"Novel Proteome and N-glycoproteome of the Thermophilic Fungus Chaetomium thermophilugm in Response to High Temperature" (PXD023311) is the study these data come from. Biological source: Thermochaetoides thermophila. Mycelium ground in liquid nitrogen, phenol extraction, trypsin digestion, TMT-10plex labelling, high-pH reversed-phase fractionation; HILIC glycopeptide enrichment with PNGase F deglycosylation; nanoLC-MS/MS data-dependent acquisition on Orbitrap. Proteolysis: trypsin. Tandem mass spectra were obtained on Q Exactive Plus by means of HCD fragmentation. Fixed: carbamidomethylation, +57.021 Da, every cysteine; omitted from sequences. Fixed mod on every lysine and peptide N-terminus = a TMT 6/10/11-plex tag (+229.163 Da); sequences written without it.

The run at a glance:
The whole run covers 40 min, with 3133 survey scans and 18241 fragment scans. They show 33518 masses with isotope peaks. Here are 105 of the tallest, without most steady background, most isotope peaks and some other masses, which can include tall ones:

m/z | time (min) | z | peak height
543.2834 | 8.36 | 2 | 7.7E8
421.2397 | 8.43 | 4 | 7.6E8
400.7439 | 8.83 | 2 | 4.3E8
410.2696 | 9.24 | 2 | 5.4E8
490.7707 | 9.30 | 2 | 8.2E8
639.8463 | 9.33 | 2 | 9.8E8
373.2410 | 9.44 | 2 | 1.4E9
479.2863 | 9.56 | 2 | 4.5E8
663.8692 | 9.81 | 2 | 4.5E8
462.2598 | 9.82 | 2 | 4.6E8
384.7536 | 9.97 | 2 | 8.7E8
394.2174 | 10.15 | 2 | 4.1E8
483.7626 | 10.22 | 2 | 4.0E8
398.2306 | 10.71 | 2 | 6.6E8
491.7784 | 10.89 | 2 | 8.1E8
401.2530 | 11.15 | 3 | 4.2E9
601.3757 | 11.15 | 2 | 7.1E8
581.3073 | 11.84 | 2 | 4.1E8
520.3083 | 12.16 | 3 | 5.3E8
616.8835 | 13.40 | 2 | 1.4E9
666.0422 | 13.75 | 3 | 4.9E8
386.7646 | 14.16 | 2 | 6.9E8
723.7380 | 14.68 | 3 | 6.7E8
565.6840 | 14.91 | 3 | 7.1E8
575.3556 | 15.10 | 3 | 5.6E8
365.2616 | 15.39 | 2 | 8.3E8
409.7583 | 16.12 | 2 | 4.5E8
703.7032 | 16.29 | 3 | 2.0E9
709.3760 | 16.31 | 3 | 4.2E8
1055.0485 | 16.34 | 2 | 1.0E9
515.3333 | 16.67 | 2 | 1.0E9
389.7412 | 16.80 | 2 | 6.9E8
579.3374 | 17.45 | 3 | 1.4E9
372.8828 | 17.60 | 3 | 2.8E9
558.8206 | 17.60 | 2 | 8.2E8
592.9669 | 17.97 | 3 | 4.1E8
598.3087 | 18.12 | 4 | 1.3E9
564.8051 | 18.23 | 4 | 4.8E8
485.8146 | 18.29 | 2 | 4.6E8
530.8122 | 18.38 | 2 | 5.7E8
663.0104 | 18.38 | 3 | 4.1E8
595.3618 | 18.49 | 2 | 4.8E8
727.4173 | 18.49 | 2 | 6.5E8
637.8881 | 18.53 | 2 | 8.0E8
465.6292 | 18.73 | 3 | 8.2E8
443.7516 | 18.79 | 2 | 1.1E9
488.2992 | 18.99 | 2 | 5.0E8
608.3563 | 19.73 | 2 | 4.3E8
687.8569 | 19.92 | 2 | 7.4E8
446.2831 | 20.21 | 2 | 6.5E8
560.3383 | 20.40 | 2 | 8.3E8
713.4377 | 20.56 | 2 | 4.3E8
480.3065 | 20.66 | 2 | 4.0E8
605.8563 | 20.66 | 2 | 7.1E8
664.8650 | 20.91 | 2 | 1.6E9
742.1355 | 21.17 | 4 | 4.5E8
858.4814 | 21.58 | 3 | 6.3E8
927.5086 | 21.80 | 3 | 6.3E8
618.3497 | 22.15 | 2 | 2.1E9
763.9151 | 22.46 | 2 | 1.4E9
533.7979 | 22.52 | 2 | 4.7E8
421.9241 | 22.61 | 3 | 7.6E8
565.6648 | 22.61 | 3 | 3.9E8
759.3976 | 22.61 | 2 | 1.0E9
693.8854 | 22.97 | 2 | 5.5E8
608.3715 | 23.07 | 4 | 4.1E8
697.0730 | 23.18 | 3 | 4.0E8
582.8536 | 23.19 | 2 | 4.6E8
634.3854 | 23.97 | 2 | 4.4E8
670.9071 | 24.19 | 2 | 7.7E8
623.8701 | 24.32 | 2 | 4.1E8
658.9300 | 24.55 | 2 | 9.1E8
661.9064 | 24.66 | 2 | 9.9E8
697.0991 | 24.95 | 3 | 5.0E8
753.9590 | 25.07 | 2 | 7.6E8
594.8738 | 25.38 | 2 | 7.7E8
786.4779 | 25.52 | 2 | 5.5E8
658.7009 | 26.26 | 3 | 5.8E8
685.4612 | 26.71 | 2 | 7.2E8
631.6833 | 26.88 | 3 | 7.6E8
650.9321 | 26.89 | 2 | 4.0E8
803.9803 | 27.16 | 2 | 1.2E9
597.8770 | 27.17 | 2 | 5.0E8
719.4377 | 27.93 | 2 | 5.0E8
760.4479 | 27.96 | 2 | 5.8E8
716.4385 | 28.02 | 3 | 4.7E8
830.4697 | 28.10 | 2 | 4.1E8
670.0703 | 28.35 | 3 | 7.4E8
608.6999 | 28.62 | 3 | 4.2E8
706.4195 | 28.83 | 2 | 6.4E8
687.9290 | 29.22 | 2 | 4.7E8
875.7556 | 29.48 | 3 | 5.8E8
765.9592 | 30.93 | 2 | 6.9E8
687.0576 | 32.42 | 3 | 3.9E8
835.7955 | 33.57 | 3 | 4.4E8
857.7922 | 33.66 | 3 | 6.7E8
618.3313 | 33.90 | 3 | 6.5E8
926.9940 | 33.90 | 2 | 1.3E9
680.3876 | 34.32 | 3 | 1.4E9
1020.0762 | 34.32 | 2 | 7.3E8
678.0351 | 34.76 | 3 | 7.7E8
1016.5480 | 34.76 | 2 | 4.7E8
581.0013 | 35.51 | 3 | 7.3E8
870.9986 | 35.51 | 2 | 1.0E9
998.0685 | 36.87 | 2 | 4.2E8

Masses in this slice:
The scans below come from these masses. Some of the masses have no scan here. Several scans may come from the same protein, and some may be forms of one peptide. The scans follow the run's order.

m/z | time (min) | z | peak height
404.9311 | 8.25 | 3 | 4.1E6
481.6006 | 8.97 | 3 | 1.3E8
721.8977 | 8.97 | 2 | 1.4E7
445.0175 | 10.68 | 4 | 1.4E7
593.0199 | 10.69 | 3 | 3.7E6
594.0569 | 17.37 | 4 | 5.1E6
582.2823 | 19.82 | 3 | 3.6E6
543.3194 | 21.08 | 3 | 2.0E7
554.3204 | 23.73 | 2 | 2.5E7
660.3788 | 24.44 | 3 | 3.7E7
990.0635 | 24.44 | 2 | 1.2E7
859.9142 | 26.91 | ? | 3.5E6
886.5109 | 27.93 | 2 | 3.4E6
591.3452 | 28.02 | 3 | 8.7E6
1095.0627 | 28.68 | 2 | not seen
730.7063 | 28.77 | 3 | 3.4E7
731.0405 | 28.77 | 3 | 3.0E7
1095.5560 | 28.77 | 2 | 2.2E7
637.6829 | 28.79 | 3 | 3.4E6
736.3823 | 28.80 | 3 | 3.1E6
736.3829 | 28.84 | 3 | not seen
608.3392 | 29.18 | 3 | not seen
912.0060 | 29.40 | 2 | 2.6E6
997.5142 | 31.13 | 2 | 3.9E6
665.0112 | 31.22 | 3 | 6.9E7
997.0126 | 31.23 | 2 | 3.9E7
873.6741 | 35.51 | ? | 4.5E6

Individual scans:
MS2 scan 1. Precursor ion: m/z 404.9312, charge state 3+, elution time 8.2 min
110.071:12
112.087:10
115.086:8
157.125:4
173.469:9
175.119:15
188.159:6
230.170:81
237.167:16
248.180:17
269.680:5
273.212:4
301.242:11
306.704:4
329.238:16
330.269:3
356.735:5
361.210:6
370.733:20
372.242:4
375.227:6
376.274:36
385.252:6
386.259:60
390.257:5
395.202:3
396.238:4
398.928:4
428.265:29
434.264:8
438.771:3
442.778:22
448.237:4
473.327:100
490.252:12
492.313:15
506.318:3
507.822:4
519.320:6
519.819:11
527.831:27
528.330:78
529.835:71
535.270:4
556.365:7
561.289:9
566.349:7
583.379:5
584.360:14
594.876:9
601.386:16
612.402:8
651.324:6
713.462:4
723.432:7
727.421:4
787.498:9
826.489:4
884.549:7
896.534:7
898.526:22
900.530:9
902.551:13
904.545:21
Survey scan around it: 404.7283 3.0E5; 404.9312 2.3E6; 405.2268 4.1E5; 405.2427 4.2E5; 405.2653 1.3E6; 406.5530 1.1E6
Labelled peaks:
  376.274 y1 +K
  473.327 y2 +P
  237.167 y2(2+)
  884.549 y6
  442.778 y6(2+)
  329.238 b1 +V
  386.259 b2 +G
  584.360 b4 +PT
  370.733 b5(2+) +R
  612.402 y3-NH3
  306.704 y3-NH3(2+)
  356.735 y4-H2O(2+)
  434.264 y6-NH3(2+)
  566.349 b4-H2O
  723.432 b5-NH3
  301.242 a1
  556.365 a4
  398.928 precursor-H2O(3+)
  112.087 R-NH3 immonium
  230.170 tag ion
Assignment: VGPTRPK, probability 0.95
Protein: Capsule polysaccharide biosynthesis protein (CTHT_0064160, G0SEL4, Chaetomium thermophilum)

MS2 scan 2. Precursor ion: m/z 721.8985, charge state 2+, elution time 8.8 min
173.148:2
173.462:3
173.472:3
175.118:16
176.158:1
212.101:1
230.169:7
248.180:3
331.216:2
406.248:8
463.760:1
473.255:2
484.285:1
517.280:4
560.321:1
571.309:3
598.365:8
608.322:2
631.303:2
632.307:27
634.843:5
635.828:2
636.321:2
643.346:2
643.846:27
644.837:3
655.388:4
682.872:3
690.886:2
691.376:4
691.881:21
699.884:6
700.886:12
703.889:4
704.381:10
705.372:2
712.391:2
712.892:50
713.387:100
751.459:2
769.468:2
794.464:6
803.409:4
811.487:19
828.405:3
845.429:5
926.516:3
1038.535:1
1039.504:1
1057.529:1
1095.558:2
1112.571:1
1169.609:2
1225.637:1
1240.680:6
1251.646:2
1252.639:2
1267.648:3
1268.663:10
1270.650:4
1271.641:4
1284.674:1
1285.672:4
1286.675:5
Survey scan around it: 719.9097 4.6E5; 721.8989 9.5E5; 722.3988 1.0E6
Labelled peaks:
  175.118 y1 +R
  598.365 y5
  811.487 y7 +GR
  406.248 y7(2+)
  926.516 y8 +N[Deamidated]
  463.760 y8(2+)
  1112.571 y10 +GE
  331.216 b1 +T
  517.280 b3 +GE
  632.307 b4 +N[Deamidated]
  845.429 b6 +GR
  1169.609 b9 +PNI
  634.843 b10(2+) +V
  484.285 y4-NH3
  794.464 y7-NH3
  1095.558 y10-NH3
  828.405 b6-NH3
  1039.504 b8-NH3
  1251.646 b10-NH3
  712.892 precursor-H2O(2+)
  713.387 precursor-NH3(2+)
  212.101 int. PN
  230.169 tag ion
  1252.639 b10-NH3+i
Assignment: TGEN[Deamidated]GRPNIVR, probability 0.99
Protein: Putative tRNA-binding protein (CTHT_0035530, G0S6Y9, Chaetomium thermophilum)

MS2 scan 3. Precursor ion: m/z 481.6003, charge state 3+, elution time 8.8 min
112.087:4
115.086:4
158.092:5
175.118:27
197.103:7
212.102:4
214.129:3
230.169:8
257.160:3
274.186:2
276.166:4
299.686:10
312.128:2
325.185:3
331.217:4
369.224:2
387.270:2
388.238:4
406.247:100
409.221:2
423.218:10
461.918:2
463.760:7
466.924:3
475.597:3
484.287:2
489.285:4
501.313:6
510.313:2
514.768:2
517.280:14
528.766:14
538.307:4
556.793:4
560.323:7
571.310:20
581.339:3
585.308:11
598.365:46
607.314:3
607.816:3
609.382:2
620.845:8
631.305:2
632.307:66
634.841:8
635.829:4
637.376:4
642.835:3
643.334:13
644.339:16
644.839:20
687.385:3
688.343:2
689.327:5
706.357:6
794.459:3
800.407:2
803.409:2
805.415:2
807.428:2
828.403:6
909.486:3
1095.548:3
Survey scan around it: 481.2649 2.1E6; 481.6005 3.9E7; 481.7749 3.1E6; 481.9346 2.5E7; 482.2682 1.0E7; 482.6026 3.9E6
The same neutral mass as scan 2, at another charge and at about the same time. The peaks in common include scan 2's b1, b3, b4, b10(2+), y1, y5, y7(2+) and y8(2+).
Labelled peaks:
  175.118 y1 +R
  274.186 y2 +V
  387.270 y3 +I
  501.313 y4 +N
  598.365 y5 +P
  299.686 y5(2+)
  406.247 y7(2+) +GR
  463.760 y8(2+) +N[Deamidated]
  556.793 y10(2+) +GE
  331.217 b1 +T
  388.238 b2 +G
  517.280 b3 +E
  632.307 b4 +N[Deamidated]
  689.327 b5 +G
  423.218 b6(2+) +R
  528.766 b8(2+) +PN
  585.308 b9(2+) +I
  634.841 b10(2+) +V
  158.092 y1-NH3
  257.160 y2-NH3
  484.287 y4-NH3
  581.339 y5-NH3
  369.224 y6-NH3(2+)
  794.459 y7-NH3
  909.486 y8-NH3
  1095.548 y10-NH3
  828.403 b6-NH3
  489.285 a3
  475.597 precursor-H2O(3+)
  212.102 int. PN
  214.129 int. GR
  325.185 int. PNI
  112.087 R-NH3 immonium
  230.169 tag ion
Assignment: TGEN[Deamidated]GRPNIVR, probability 0.99
Protein: Putative tRNA-binding protein (CTHT_0035530, G0S6Y9, Chaetomium thermophilum)

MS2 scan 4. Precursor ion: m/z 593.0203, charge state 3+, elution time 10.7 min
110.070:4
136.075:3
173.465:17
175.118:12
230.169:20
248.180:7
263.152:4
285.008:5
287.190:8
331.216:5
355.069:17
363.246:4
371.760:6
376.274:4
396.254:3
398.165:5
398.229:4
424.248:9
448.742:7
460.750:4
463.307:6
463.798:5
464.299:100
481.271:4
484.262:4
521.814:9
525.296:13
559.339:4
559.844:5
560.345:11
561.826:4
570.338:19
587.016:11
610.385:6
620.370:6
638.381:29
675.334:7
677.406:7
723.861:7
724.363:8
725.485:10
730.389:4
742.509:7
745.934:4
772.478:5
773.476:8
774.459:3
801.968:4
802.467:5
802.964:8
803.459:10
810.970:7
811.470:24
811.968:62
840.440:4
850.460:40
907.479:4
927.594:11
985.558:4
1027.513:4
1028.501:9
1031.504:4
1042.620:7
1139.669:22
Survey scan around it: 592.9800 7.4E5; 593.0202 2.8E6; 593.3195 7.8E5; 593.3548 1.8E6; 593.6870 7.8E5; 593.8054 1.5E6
Labelled peaks:
  175.118 y1 +R
  742.509 y4 +PLK
  371.760 y4(2+)
  927.594 y6 +GQ
  464.299 y6(2+)
  1042.620 y7 +N[Deamidated]
  521.814 y7(2+)
  1139.669 y8 +P
  570.338 y8(2+)
  677.406 y10(2+) +TL
  745.934 y11(2+) +H
  287.190 b1 +G
  424.248 b2 +H
  525.296 b3 +T
  263.152 b3(2+)
  638.381 b4 +L
  850.460 b6 +PN[Deamidated]
  907.479 b7 +G
  801.968 b11(2+)
  725.485 y4-NH3
  363.246 y4-NH3(2+)
  561.826 y8-NH3(2+)
  620.370 b4-H2O
  396.254 a2
  610.385 a4
  587.016 precursor-H2O(3+)
  398.165 int. PN[Deamidated]GQ
  110.070 H immonium
  230.169 tag ion
  802.467 b11(2+)+i
  802.964 b11(2+)+2i
  803.459 b11(2+)+3i
Assignment: GHTLPN[Deamidated]GQPLKR, probability 0.99
Protein: ATP-grasp domain-containing protein (CTHT_0064190, G0SEL7, Chaetomium thermophilum)

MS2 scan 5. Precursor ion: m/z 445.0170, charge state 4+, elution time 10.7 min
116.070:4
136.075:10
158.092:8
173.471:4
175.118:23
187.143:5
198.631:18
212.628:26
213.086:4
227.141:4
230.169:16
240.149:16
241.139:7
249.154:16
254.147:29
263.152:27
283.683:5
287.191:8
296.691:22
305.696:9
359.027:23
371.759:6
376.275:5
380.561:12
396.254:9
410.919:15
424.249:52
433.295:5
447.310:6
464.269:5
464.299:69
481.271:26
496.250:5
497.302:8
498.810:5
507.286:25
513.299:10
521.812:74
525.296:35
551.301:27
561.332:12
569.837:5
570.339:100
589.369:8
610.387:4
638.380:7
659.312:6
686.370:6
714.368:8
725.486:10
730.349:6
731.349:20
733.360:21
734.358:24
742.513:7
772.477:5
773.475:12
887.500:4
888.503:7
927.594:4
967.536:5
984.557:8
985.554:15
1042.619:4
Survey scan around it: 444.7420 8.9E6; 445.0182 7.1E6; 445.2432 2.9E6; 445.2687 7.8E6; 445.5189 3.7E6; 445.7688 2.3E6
Same neutral mass as scan 4, at another charge and at about the same time. Shared peaks include that scan's y1, y4, y4(2+), y6, y6(2+), y7, y7(2+) and y8(2+).
Labelled peaks:
  175.118 y1 +R
  742.513 y4 +PLK
  371.759 y4(2+)
  927.594 y6 +GQ
  464.299 y6(2+)
  1042.619 y7 +N[Deamidated]
  521.812 y7(2+)
  570.339 y8(2+) +P
  380.561 y8(3+)
  287.191 b1 +G
  424.249 b2 +H
  212.628 b2(2+)
  525.296 b3 +T
  263.152 b3(2+)
  638.380 b4 +L
  158.092 y1-NH3
  725.486 y4-NH3
  513.299 y7-NH3(2+)
  507.286 b3-H2O
  254.147 b3-H2O(2+)
  396.254 a2
  497.302 a3
  610.387 a4
  213.086 int. PN[Deamidated]
  230.169 tag ion
Assignment: GHTLPN[Deamidated]GQPLKR, probability 0.90
Protein: ATP-grasp domain-containing protein (CTHT_0064190, G0SEL7, Chaetomium thermophilum)

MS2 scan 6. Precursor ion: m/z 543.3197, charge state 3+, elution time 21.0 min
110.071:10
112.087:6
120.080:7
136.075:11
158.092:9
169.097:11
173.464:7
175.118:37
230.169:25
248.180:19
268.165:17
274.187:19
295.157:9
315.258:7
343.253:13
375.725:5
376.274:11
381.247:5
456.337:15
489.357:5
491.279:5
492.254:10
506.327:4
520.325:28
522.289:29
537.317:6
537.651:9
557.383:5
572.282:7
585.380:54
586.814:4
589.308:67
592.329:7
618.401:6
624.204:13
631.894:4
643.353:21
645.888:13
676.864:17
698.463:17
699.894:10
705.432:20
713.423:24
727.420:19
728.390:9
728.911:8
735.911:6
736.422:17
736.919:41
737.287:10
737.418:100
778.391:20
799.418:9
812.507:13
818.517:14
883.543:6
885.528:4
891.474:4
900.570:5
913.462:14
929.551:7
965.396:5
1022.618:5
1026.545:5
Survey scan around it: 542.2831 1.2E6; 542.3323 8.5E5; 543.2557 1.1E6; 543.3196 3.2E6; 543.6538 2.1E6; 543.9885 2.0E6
Labelled peaks:
  175.118 y1 +R
  492.254 y4 +PGY
  589.308 y5 +P
  295.157 y5(2+)
  522.289 y9(2+)
  586.814 y10(2+) +E
  643.353 y11(2+) +L
  343.253 b1 +L
  456.337 b2 +L
  585.380 b3 +E
  698.463 b4 +I
  812.507 b5 +N
  883.543 b6 +A
  520.325 b7(2+) +R
  645.888 b10(2+) +PPG
  727.420 b11(2+) +Y
  158.092 y1-NH3
  572.282 y5-NH3
  799.418 y7-NH3
  913.462 y8-NH3
  1026.545 y9-NH3
  1022.618 b7-NH3
  315.258 a1
  557.383 a3
  537.317 precursor-H2O(3+)
  112.087 R-NH3 immonium
  136.075 Y immonium
  230.169 tag ion
  537.651 precursor-H2O(3+)+i
Assignment: LLEINARPPGYR, probability 0.99
Protein: ATP-grasp domain-containing protein (CTHT_0064190, G0SEL7, Chaetomium thermophilum)

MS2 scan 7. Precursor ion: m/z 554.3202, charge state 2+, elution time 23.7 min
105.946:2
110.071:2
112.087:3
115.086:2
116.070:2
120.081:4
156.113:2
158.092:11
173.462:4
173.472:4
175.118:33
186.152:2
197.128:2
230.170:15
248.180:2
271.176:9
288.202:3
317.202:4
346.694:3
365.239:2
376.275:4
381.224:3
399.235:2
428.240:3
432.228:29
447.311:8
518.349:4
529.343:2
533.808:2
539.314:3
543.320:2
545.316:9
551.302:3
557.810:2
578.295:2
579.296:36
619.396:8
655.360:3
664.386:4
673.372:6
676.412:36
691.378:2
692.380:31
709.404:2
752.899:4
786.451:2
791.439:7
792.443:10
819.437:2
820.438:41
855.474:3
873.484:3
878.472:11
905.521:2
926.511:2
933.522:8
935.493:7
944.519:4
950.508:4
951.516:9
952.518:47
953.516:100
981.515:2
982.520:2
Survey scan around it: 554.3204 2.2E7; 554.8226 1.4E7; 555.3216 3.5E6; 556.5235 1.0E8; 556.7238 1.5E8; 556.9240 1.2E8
Labelled peaks:
  175.118 y1 +R
  288.202 y2 +L
  529.343 y4 +LQ
  676.412 y5 +F
  791.439 y6 +D
  317.202 b1 +S
  432.228 b2 +D
  579.296 b3 +F
  692.380 b4 +L
  820.438 b5 +Q
  933.522 b6 +L
  158.092 y1-NH3
  271.176 y2-NH3
  399.235 y3-NH3
  551.302 a3
  664.386 a4
  792.443 a5
  905.521 a6
  545.316 precursor-H2O(2+)
  112.087 R-NH3 immonium
  120.081 F immonium
  230.170 tag ion
Assignment: SDFLQLR, probability 0.99
Protein: ATP-grasp domain-containing protein (CTHT_0064190, G0SEL7, Chaetomium thermophilum)

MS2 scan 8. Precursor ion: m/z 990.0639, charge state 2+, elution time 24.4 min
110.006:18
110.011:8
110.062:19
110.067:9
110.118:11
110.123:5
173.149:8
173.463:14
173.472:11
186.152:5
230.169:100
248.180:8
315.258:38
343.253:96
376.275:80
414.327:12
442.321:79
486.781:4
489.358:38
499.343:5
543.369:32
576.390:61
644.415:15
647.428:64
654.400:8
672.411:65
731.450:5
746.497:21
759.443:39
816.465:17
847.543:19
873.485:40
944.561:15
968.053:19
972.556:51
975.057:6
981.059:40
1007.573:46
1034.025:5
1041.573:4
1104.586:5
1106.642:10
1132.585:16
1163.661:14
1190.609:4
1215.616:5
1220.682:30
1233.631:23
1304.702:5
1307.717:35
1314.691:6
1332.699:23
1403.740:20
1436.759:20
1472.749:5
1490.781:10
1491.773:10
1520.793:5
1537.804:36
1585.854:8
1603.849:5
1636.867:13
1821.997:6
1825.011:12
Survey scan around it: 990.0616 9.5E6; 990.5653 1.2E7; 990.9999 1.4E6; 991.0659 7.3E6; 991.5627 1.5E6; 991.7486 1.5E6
Labelled peaks:
  376.275 y1 +K
  489.358 y2 +L
  576.390 y3 +S
  647.428 y4 +A
  746.497 y5 +V
  847.543 y6 +T
  1007.573 y7 +C
  1106.642 y8 +V
  1163.661 y9 +G
  1220.682 y10 +G
  1307.717 y11 +S
  1436.759 y12 +E
  1537.804 y13 +T
  1636.867 y14 +V
  343.253 b1 +L
  442.321 b2 +V
  543.369 b3 +T
  672.411 b4 +E
  759.443 b5 +S
  816.465 b6 +G
  873.485 b7 +G
  972.556 b8 +V
  1132.585 b9 +C
  1233.631 b10 +T
  1332.699 b11 +V
  1403.740 b12 +A
  1490.781 b13 +S
  1603.849 b14 +L
  654.400 b4-H2O
  1215.616 b10-H2O
  1314.691 b11-H2O
  1472.749 b13-H2O
  1585.854 b14-H2O
  315.258 a1
  414.327 a2
  644.415 a4
  731.450 a5
  944.561 a8
  1104.586 a9
  1304.702 a11
  981.059 precursor-H2O(2+)
  230.169 tag ion
  1491.773 b13+i
Assignment: LVTESGGVCTVASLK, probability 0.99
Protein: Putative tRNA-binding protein (CTHT_0035530, G0S6Y9, Chaetomium thermophilum)

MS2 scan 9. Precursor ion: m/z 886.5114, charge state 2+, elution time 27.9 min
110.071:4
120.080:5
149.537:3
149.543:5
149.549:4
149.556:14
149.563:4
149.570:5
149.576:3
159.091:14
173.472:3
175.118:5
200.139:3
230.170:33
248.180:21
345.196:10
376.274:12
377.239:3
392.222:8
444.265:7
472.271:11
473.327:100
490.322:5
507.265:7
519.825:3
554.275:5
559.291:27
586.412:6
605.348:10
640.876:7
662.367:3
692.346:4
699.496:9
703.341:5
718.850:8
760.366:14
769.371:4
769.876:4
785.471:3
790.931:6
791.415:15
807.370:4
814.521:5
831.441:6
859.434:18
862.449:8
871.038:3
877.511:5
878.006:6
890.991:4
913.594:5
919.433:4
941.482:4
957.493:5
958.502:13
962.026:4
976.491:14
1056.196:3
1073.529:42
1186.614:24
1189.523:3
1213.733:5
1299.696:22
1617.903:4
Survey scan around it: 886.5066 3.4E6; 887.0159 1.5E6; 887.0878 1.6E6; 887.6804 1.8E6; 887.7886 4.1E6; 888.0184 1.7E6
Labelled peaks:
  376.274 y1 +K
  473.327 y2 +P
  586.412 y3 +I
  699.496 y4 +L
  814.521 y5 +D
  913.594 y6 +V
  1213.733 y10
  345.196 b1 +D
  444.265 b2 +V
  559.291 b3 +D
  703.341 b5 +GS
  760.366 b6 +G
  859.434 b7 +V
  958.502 b8 +V
  1073.529 b9 +D
  1186.614 b10 +L
  1299.696 b11 +I
  831.441 a7
  877.511 precursor-H2O(2+)
  878.006 precursor-NH3(2+)
  230.170 tag ion
Assignment: DVDGSGVVDLIPK, probability 0.99
Protein: ATP-grasp domain-containing protein (CTHT_0064190, G0SEL7, Chaetomium thermophilum)

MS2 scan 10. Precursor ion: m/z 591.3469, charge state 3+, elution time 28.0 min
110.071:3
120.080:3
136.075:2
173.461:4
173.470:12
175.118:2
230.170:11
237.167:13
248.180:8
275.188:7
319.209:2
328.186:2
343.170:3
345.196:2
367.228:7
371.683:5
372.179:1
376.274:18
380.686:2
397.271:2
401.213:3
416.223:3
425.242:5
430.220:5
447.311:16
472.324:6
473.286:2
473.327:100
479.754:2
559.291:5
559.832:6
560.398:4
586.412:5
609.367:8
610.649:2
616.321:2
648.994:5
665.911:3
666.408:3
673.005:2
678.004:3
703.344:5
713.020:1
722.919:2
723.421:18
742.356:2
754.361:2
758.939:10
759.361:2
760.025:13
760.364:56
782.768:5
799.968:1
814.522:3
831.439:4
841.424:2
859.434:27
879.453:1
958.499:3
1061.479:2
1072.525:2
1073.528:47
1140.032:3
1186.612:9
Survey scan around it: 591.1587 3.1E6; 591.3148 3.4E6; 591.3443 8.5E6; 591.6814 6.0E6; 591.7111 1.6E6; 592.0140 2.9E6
The same neutral mass as scan 9, in a different charge state and at about the same time. Shared peaks include scan 9's b7, b8, b9, b10, y1, y2, y3 and y5.
Labelled peaks:
  376.274 y1 +K
  473.327 y2 +P
  237.167 y2(2+)
  586.412 y3 +I
  814.522 y5 +DL
  345.196 b1 +D
  559.291 b3 +VD
  703.344 b5 +GS
  760.364 b6 +G
  859.434 b7 +V
  958.499 b8 +V
  1073.528 b9 +D
  1186.612 b10 +L
  742.356 b6-H2O
  841.424 b7-H2O
  831.439 a7
  328.186 int. VDL
  230.170 tag ion
Assignment: DVDGSGVVDLIPK, probability 0.90
Protein: ATP-grasp domain-containing protein (CTHT_0064190, G0SEL7, Chaetomium thermophilum)

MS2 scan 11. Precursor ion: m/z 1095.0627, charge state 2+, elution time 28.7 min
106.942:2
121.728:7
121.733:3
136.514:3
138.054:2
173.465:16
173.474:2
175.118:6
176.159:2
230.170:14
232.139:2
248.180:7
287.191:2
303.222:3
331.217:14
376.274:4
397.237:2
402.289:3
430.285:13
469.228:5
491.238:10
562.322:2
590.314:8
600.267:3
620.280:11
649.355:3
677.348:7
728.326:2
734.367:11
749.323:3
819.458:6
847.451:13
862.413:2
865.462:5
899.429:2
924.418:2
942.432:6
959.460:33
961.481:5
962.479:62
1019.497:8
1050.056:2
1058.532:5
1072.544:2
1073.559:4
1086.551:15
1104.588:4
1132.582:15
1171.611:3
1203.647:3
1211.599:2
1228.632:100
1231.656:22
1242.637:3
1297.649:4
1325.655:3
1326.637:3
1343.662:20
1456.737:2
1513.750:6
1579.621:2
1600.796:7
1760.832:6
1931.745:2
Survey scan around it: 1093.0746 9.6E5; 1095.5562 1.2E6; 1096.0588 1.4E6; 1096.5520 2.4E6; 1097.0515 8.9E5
Labelled peaks:
  175.118 y1 +R
  232.139 y2 +G
  491.238 y4 +MQ
  620.280 y5 +E
  749.323 y6 +E
  862.413 y7 +L
  959.460 y8 +P
  1058.532 y9 +V
  1171.611 y10 +L
  1228.632 y11 +G
  331.217 b1 +T
  430.285 b2 +V
  590.314 b3 +C
  677.348 b4 +S
  734.367 b5 +G
  847.451 b6 +L
  942.432 y8-NH3
  1211.599 y11-NH3
  1325.655 y12-NH3
  303.222 a1
  402.289 a2
  562.322 a3
  649.355 a4
  819.458 a6
  1086.551 precursor-NH3(2+)
  469.228 int. PLEE
  600.267 int. PLEEM
  728.326 int. PLEEMQ
  230.170 tag ion
Assignment: TVCSGLNGLVPLEEMQGR, probability 0.99
Protein: Putative tRNA-binding protein (CTHT_0035530, G0S6Y9, Chaetomium thermophilum)

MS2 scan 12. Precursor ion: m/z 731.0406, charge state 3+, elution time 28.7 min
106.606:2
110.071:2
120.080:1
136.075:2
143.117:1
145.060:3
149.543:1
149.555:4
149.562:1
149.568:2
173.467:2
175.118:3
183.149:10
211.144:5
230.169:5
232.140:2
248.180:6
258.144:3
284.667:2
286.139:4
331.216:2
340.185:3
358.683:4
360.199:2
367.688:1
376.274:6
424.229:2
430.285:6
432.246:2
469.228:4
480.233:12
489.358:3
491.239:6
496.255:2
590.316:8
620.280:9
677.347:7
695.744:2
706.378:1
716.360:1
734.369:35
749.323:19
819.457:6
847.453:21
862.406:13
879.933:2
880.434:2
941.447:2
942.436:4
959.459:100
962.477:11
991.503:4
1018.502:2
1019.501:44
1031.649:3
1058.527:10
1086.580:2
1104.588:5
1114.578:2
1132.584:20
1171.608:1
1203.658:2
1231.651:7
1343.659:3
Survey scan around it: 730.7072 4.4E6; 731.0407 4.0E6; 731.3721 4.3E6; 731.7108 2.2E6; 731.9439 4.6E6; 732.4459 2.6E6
Labelled peaks:
  175.118 y1 +R
  232.140 y2 +G
  360.199 y3 +Q
  491.239 y4 +M
  620.280 y5 +E
  749.323 y6 +E
  862.406 y7 +L
  959.459 y8 +P
  480.233 y8(2+)
  1058.527 y9 +V
  1171.608 y10 +L
  1343.659 y12 +N[Deamidated]G
  331.216 b1 +T
  430.285 b2 +V
  590.316 b3 +C
  677.347 b4 +S
  734.369 b5 +G
  847.453 b6 +L
  962.477 b7 +N[Deamidated]
  1019.501 b8 +G
  1132.584 b9 +L
  1231.651 b10 +V
  941.447 y8-H2O
  942.436 y8-NH3
  716.360 b5-H2O
  1114.578 b9-H2O
  706.378 a5
  819.457 a6
  991.503 a8
  1104.588 a9
  1203.658 a10
  145.060 int. SG
  183.149 int. PL-CO
  211.144 int. PL
  258.144 int. SGL
  286.139 int. GLN[Deamidated]
  340.185 int. PLE
  469.228 int. PLEE
  230.169 tag ion
Assignment: TVCSGLN[Deamidated]GLVPLEEMQGR at M+1, probability 0.90
Protein: Putative tRNA-binding protein (CTHT_0035530, G0S6Y9, Chaetomium thermophilum)

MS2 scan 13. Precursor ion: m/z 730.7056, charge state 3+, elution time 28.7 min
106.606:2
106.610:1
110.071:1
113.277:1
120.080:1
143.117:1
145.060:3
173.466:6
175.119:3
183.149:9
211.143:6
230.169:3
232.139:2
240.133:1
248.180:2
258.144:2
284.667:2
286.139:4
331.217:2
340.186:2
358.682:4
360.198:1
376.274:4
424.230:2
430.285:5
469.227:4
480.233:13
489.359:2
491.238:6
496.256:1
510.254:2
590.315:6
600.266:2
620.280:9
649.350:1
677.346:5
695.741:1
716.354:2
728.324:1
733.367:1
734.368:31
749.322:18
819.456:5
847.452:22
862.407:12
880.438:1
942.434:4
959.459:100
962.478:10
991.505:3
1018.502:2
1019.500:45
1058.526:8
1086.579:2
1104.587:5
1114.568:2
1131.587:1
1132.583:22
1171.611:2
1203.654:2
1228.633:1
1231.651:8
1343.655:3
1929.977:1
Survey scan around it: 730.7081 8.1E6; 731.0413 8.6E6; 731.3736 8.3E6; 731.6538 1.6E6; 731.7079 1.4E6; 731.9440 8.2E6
Against scan 11, the neutral mass is about 0.98 Da heavier. Recurring here: scan 11's y4, y5, y6, y7, y8, y9, y10 and y11.
Labelled peaks:
  175.119 y1 +R
  232.139 y2 +G
  360.198 y3 +Q
  491.238 y4 +M
  620.280 y5 +E
  749.322 y6 +E
  862.407 y7 +L
  959.459 y8 +P
  480.233 y8(2+)
  1058.526 y9 +V
  1171.611 y10 +L
  1228.633 y11 +G
  1343.655 y12 +N[Deamidated]
  331.217 b1 +T
  430.285 b2 +V
  590.315 b3 +C
  677.346 b4 +S
  734.368 b5 +G
  847.452 b6 +L
  962.478 b7 +N[Deamidated]
  1019.500 b8 +G
  1132.583 b9 +L
  1231.651 b10 +V
  942.434 y8-NH3
  716.354 b5-H2O
  1114.568 b9-H2O
  649.350 a4
  819.456 a6
  991.505 a8
  1104.587 a9
  1203.654 a10
  145.060 int. SG
  183.149 int. PL-CO
  211.143 int. PL
  240.133 int. SGL-H2O
  258.144 int. SGL
  286.139 int. GLN[Deamidated]
  340.186 int. PLE
  469.227 int. PLEE
  600.266 int. PLEEM
  728.324 int. PLEEMQ
  230.169 tag ion
Assignment: TVCSGLN[Deamidated]GLVPLEEMQGR, probability 0.99
Protein: Putative tRNA-binding protein (CTHT_0035530, G0S6Y9, Chaetomium thermophilum)

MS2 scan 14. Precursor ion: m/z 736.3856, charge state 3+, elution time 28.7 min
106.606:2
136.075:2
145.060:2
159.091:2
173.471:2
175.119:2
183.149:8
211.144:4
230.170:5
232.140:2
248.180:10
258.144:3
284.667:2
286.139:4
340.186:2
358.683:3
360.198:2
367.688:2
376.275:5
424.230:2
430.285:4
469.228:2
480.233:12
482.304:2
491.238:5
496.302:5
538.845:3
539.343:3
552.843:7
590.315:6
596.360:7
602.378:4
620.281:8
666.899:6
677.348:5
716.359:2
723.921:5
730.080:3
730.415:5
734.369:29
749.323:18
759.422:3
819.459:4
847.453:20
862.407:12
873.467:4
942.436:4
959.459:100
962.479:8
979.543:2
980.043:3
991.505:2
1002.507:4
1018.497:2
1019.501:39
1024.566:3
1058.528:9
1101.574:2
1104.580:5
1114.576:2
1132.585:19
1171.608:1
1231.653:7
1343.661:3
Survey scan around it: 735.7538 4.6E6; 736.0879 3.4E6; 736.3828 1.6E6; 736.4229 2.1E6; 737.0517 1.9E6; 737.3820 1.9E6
Labelled peaks:
  175.119 y1 +R
  232.140 y2 +G
  360.198 y3 +Q
  430.285 b2 +TV
  590.315 b3 +C
  677.348 b4 +S
  734.369 b5 +G
  847.453 b6 +L
  962.479 b7 +N[Deamidated]
  1019.501 b8 +G
  1132.585 b9 +L
  1231.653 b10 +V
  716.359 b5-H2O
  1114.576 b9-H2O
  819.459 a6
  991.505 a8
  258.144 int. SGL
  286.139 int. GLN[Deamidated]
  340.186 int. PLE
  469.228 int. PLEE
  230.170 tag ion
Assignment: TVCSGLN[Deamidated]GLVPLEEM[Oxidation]QGR at M+1, probability 0.80
Protein: Putative tRNA-binding protein (CTHT_0035530, G0S6Y9, Chaetomium thermophilum), if the peptide is right

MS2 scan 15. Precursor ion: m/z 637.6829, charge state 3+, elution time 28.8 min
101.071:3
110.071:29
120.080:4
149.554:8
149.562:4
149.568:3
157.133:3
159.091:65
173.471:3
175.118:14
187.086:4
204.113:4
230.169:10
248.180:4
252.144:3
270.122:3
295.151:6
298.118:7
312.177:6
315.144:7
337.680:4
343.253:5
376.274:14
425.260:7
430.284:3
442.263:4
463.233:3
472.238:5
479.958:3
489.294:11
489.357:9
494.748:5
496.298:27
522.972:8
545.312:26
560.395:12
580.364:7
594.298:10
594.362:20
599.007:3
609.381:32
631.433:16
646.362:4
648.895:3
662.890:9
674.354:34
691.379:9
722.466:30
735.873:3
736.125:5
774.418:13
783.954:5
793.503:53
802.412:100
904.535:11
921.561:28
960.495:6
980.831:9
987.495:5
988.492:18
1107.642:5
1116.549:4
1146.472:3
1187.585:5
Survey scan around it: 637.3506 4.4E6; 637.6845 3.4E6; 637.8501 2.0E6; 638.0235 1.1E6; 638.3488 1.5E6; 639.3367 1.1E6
Labelled peaks:
  175.118 y1 +R
  312.177 y2 +H
  425.260 y3 +L
  496.298 y4 +A
  609.381 y5 +I
  722.466 y6 +L
  793.503 y7 +A
  921.561 y8 +Q
  1107.642 y9 +W
  343.253 b1 +L
  430.284 b2 +S
  545.312 b3 +D
  674.354 b4 +E
  802.412 b5 +Q
  988.492 b6 +W
  1116.549 b7 +Q
  1187.585 b8 +A
  295.151 y2-NH3
  904.535 y8-NH3
  646.362 a4
  774.418 a5
  960.495 a6
  315.144 int. QW
  101.071 Q immonium
  110.071 H immonium
  159.091 W immonium
  230.169 tag ion
Assignment: LSDEQWQALIALHR at M+2, probability 0.90
Protein: DNA/RNA-binding domain-containing protein (CTHT_0014880, G0S1U8, Chaetomium thermophilum)

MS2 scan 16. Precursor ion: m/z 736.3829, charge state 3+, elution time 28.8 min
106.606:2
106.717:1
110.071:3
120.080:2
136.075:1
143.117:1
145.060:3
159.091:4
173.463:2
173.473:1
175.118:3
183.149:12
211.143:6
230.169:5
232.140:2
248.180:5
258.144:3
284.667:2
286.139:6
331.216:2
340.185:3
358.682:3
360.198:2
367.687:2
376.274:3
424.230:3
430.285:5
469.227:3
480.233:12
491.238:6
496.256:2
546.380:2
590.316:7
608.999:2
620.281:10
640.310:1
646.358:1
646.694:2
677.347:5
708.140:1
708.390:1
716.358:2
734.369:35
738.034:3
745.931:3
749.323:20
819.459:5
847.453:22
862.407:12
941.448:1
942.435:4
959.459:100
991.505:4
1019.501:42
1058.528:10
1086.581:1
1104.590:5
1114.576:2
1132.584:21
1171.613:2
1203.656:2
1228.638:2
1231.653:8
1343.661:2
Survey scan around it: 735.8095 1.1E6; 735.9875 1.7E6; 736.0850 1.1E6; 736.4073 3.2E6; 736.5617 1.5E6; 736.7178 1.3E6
Labelled peaks:
  175.118 y1 +R
  232.140 y2 +G
  360.198 y3 +Q
  331.216 b1 +T
  430.285 b2 +V
  590.316 b3 +C
  677.347 b4 +S
  734.369 b5 +G
  847.453 b6 +L
  1019.501 b8 +N[Deamidated]G
  1132.584 b9 +L
  1231.653 b10 +V
  716.358 b5-H2O
  1114.576 b9-H2O
  819.459 a6
  991.505 a8
  1104.590 a9
  1203.656 a10
  258.144 int. SGL
  286.139 int. GLN[Deamidated]
  340.185 int. PLE
  469.227 int. PLEE
  230.169 tag ion
Assignment: TVCSGLN[Deamidated]GLVPLEEM[Oxidation]QGR at M+1, probability 0.75; alternatively TVCSGLNGLVP[Oxidation]LEEMQGR at M+2, probability 0.15
Protein: Putative tRNA-binding protein (CTHT_0035530, G0S6Y9, Chaetomium thermophilum)

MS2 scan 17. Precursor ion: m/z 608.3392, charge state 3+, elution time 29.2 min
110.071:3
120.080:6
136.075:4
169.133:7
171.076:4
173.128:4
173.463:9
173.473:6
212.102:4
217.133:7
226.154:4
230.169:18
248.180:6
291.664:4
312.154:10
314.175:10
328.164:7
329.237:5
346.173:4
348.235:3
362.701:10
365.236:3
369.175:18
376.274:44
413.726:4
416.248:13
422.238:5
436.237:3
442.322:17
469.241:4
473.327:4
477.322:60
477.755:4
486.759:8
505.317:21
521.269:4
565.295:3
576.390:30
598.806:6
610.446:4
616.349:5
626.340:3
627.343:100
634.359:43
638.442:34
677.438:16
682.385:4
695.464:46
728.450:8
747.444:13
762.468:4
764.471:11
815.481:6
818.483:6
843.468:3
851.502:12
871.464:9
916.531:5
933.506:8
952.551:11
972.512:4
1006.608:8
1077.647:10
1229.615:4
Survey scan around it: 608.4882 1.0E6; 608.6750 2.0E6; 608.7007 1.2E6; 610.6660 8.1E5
Labelled peaks:
  376.274 y1 +K
  477.322 y2 +T
  576.390 y3 +V
  677.438 y4 +T
  764.471 y5 +S
  851.502 y6 +S
  952.551 y7 +T
  416.248 b1 +W
  627.343 b3 +PN
  871.464 b5 +PF
  972.512 b6 +T
  747.444 y5-NH3
  1229.615 b9-H2O
  843.468 a5
  212.102 int. PN
  328.164 int. PFT-H2O
  346.173 int. PFT
  120.080 F immonium
  230.169 tag ion
Assignment: WPNPFTSSTVTK, probability 0.99
Protein: Uncharacterized protein (CTHT_0045800, G0S9G5, Chaetomium thermophilum)
Probable co-eluting peptide: VLPVGPVDAIEEK (3+, m/z 608.70): b2 442.322, y2 505.317, y3 634.359, b4 638.442, b5 695.464, y5 818.483, y6 933.506, b8 1006.608, b9 1077.647

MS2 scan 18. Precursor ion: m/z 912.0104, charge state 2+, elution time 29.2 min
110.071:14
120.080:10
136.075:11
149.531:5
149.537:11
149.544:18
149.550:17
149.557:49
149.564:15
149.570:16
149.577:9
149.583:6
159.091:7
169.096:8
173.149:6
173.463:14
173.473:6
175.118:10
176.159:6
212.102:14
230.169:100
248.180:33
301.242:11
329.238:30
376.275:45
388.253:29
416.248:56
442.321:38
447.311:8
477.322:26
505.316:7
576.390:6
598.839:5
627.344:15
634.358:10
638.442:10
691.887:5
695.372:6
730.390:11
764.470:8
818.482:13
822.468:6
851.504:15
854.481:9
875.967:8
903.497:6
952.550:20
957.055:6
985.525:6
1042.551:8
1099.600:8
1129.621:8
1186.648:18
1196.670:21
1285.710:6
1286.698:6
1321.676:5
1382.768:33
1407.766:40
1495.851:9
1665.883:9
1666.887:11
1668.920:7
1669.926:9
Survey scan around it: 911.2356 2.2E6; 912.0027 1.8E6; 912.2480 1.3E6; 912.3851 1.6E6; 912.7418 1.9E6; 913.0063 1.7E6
The same neutral mass as scan 17, in a different charge state and at about the same time. Shared peaks include that scan's b1, b3, y1, y2, y3, y5, y6 and y7.
Labelled peaks:
  376.275 y1 +K
  477.322 y2 +T
  576.390 y3 +V
  764.470 y5 +ST
  851.504 y6 +S
  952.550 y7 +T
  1196.670 y9 +PF
  598.839 y9(2+)
  1407.766 y11 +PN
  416.248 b1 +W
  627.344 b3 +PN
  388.253 a1
  903.497 precursor-NH3(2+)
  120.080 F immonium
  159.091 W immonium
  230.169 tag ion
Assignment: WPNPFTSSTVTK, probability 0.99
Protein: Uncharacterized protein (CTHT_0045800, G0S9G5, Chaetomium thermophilum)
Probable co-eluting peptide: VLPVGPVDAIEEK (2+, m/z 912.55): b2 442.321, y2 505.316, y3 634.358, b4 638.442, y5 818.482, y8 1129.621, y9 1186.648, y10 1285.710, y11 1382.768, y12 1495.851

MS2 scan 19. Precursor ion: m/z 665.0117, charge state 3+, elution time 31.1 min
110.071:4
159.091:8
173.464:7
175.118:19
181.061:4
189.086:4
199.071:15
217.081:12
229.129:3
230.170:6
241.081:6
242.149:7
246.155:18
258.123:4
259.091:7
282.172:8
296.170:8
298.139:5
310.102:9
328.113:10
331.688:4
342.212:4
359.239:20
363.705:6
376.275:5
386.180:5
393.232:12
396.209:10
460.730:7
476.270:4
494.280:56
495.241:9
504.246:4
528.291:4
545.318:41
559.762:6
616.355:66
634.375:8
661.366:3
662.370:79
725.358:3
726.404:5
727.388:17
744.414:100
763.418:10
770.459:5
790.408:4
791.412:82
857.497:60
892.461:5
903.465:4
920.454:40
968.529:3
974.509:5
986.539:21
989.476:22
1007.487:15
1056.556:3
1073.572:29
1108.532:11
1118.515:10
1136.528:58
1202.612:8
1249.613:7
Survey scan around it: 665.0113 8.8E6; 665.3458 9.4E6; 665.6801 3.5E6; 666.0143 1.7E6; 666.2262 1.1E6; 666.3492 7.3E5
Labelled peaks:
  175.118 y1 +R
  246.155 y2 +A
  359.239 y3 +L
  545.318 y4 +W
  616.355 y5 +A
  744.414 y6 +Q
  857.497 y7 +I
  986.539 y8 +E
  1073.572 y9 +S
  1202.612 y10 +E
  393.232 b1 +Y
  494.280 b2 +T
  662.370 b4 +PA
  791.412 b5 +E
  920.454 b6 +E
  1007.487 b7 +S
  1136.528 b8 +E
  1249.613 b9 +I
  229.129 y2-NH3
  342.212 y3-NH3
  528.291 y4-NH3
  727.388 y6-NH3
  968.529 y8-H2O
  476.270 b2-H2O
  989.476 b7-H2O
  1118.515 b8-H2O
  634.375 a4
  763.418 a5
  892.461 a6
  1108.532 a8
  189.086 int. ES-CO
  199.071 int. ES-H2O
  217.081 int. ES
  241.081 int. EE-H2O
  242.149 int. IQ
  258.123 int. AW
  259.091 int. EE
  298.139 int. PAE
  386.180 int. QAW
  159.091 W immonium
  230.170 tag ion
Assignment: YTPAEESEIQAWLAR, probability 0.99
Protein: Putative tRNA-binding protein (CTHT_0035530, G0S6Y9, Chaetomium thermophilum)

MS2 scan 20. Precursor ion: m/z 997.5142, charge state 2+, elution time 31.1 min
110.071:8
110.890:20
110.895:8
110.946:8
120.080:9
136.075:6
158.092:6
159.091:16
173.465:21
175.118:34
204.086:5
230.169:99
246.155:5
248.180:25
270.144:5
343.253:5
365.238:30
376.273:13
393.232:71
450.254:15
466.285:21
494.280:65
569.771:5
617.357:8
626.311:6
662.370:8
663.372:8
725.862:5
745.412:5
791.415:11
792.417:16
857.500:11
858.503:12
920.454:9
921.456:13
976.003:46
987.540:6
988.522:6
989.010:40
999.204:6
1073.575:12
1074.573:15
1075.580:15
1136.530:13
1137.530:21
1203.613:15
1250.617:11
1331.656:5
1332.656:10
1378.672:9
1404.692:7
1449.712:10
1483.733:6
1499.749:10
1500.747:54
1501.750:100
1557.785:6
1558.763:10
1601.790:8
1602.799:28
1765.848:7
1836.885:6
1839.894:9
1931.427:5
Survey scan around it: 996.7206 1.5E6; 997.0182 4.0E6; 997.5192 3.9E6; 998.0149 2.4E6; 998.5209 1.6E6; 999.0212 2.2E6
Labelled peaks:
  175.118 y1 +R
  246.155 y2 +A
  857.500 y7
  1073.575 y9 +SE
  1331.656 y11 +EE
  1499.749 y13 +PA
  393.232 b1 +Y
  494.280 b2 +T
  662.370 b4 +PA
  791.415 b5 +E
  920.454 b6 +E
  1136.530 b8 +SE
  158.092 y1-NH3
  365.238 a1
  466.285 a2
  270.144 int. TPA
  136.075 Y immonium
  159.091 W immonium
  230.169 tag ion
  663.372 b4+i
  792.417 b5+i
  858.503 y7+i
  921.456 b6+i
  1074.573 y9+i
  1075.580 y9+2i
  1137.530 b8+i
  1332.656 y11+i
  1500.747 y13+i
Assignment: YTPAEESEIQAWLAR at M+1, probability 0.98
Protein: Putative tRNA-binding protein (CTHT_0035530, G0S6Y9, Chaetomium thermophilum)

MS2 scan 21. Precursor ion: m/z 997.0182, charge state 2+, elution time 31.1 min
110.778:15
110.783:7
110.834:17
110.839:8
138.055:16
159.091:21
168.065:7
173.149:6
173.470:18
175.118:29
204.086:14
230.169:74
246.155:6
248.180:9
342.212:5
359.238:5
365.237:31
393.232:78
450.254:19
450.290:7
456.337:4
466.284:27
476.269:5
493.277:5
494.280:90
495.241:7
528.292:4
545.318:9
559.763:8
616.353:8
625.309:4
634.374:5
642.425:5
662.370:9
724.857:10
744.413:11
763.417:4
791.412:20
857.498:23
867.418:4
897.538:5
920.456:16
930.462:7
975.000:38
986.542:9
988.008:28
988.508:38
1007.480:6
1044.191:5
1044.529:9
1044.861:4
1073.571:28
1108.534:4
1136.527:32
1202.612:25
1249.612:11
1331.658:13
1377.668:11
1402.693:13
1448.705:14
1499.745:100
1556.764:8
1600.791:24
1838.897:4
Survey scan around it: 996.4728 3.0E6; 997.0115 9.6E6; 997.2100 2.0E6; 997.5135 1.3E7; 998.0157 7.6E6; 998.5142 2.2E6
The same neutral mass as scan 19, at another charge and at about the same time. The peaks in common include scan 19's y3, y4, y5, y6, y7, y8, y9 and y10.
Labelled peaks:
  175.118 y1 +R
  246.155 y2 +A
  359.238 y3 +L
  545.318 y4 +W
  616.353 y5 +A
  744.413 y6 +Q
  857.498 y7 +I
  986.542 y8 +E
  1073.571 y9 +S
  1202.612 y10 +E
  1331.658 y11 +E
  1402.693 y12 +A
  1499.745 y13 +P
  1600.791 y14 +T
  393.232 b1 +Y
  494.280 b2 +T
  662.370 b4 +PA
  791.412 b5 +E
  920.456 b6 +E
  1007.480 b7 +S
  1136.527 b8 +E
  1249.612 b9 +I
  1377.668 b10 +Q
  1448.705 b11 +A
  342.212 y3-NH3
  528.292 y4-NH3
  476.269 b2-H2O
  365.237 a1
  466.284 a2
  634.374 a4
  763.417 a5
  1108.534 a8
  988.008 precursor-H2O(2+)
  159.091 W immonium
  230.169 tag ion
  988.508 precursor-H2O(2+)+i
Assignment: YTPAEESEIQAWLAR, probability 0.90
Protein: Putative tRNA-binding protein (CTHT_0035530, G0S6Y9, Chaetomium thermophilum)

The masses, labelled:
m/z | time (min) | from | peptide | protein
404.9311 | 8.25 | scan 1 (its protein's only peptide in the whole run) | VGPTRPK | Capsule polysaccharide biosynthesis protein (G0SEL4) (rests on one peptide)
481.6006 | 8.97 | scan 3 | TGEN[Deamidated]GRPNIVR | Putative tRNA-binding protein (G0S6Y9)
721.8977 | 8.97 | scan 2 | TGEN[Deamidated]GRPNIVR | Putative tRNA-binding protein (G0S6Y9)
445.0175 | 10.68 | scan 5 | GHTLPN[Deamidated]GQPLKR | ATP-grasp domain-containing protein (G0SEL7)
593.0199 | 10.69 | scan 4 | GHTLPN[Deamidated]GQPLKR | ATP-grasp domain-containing protein (G0SEL7)
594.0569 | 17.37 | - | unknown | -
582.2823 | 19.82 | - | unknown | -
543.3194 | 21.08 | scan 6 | LLEINARPPGYR | ATP-grasp domain-containing protein (G0SEL7)
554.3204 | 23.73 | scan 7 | SDFLQLR | ATP-grasp domain-containing protein (G0SEL7)
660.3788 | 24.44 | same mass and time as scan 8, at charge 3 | LVTESGGVCTVASLK | Putative tRNA-binding protein (G0S6Y9)
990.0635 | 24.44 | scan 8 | LVTESGGVCTVASLK | Putative tRNA-binding protein (G0S6Y9)
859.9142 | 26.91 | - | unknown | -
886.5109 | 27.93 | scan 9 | DVDGSGVVDLIPK | ATP-grasp domain-containing protein (G0SEL7)
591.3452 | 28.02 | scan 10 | DVDGSGVVDLIPK | ATP-grasp domain-containing protein (G0SEL7)
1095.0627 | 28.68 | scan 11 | TVCSGLNGLVPLEEMQGR | Putative tRNA-binding protein (G0S6Y9)
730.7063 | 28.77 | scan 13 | TVCSGLN[Deamidated]GLVPLEEMQGR | Putative tRNA-binding protein (G0S6Y9)
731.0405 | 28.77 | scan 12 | TVCSGLN[Deamidated]GLVPLEEMQGR at M+1 | Putative tRNA-binding protein (G0S6Y9)
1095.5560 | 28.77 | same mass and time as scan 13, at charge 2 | TVCSGLN[Deamidated]GLVPLEEMQGR | Putative tRNA-binding protein (G0S6Y9)
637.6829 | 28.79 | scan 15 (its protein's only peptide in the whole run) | LSDEQWQALIALHR at M+2 | DNA/RNA-binding domain-containing protein (G0S1U8) (rests on one peptide)
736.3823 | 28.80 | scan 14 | TVCSGLN[Deamidated]GLVPLEEM[Oxidation]QGR at M+1 (uncertain) | Putative tRNA-binding protein (G0S6Y9), if the peptide is right
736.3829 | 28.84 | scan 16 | TVCSGLN[Deamidated]GLVPLEEM[Oxidation]QGR at M+1 (modification uncertain) | Putative tRNA-binding protein (G0S6Y9)
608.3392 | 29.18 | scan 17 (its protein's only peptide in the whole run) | WPNPFTSSTVTK | Uncharacterized protein (G0S9G5) (rests on one peptide)
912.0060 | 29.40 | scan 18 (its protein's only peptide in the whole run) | WPNPFTSSTVTK | Uncharacterized protein (G0S9G5) (rests on one peptide)
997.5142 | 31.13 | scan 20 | YTPAEESEIQAWLAR at M+1 | Putative tRNA-binding protein (G0S6Y9)
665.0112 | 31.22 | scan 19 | YTPAEESEIQAWLAR | Putative tRNA-binding protein (G0S6Y9)
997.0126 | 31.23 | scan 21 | YTPAEESEIQAWLAR | Putative tRNA-binding protein (G0S6Y9)
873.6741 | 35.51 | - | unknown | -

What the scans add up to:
- Scans 2, 3, 8, 11, 12, 13, 16, 19, 20 and 21: 4 peptides of Putative tRNA-binding protein (CTHT_0035530, G0S6Y9, Chaetomium thermophilum). These scans cover residues 9-23, 78-88, 261-278 and 387-401 of its 406 residues. Scan 14 may belong here too.
- Scans 4, 5, 6, 7, 9 and 10: 4 peptides of ATP-grasp domain-containing protein (CTHT_0064190, G0SEL7, Chaetomium thermophilum). These scans cover residues 16-27, 155-161, 540-552 and 589-600 of its 752 residues.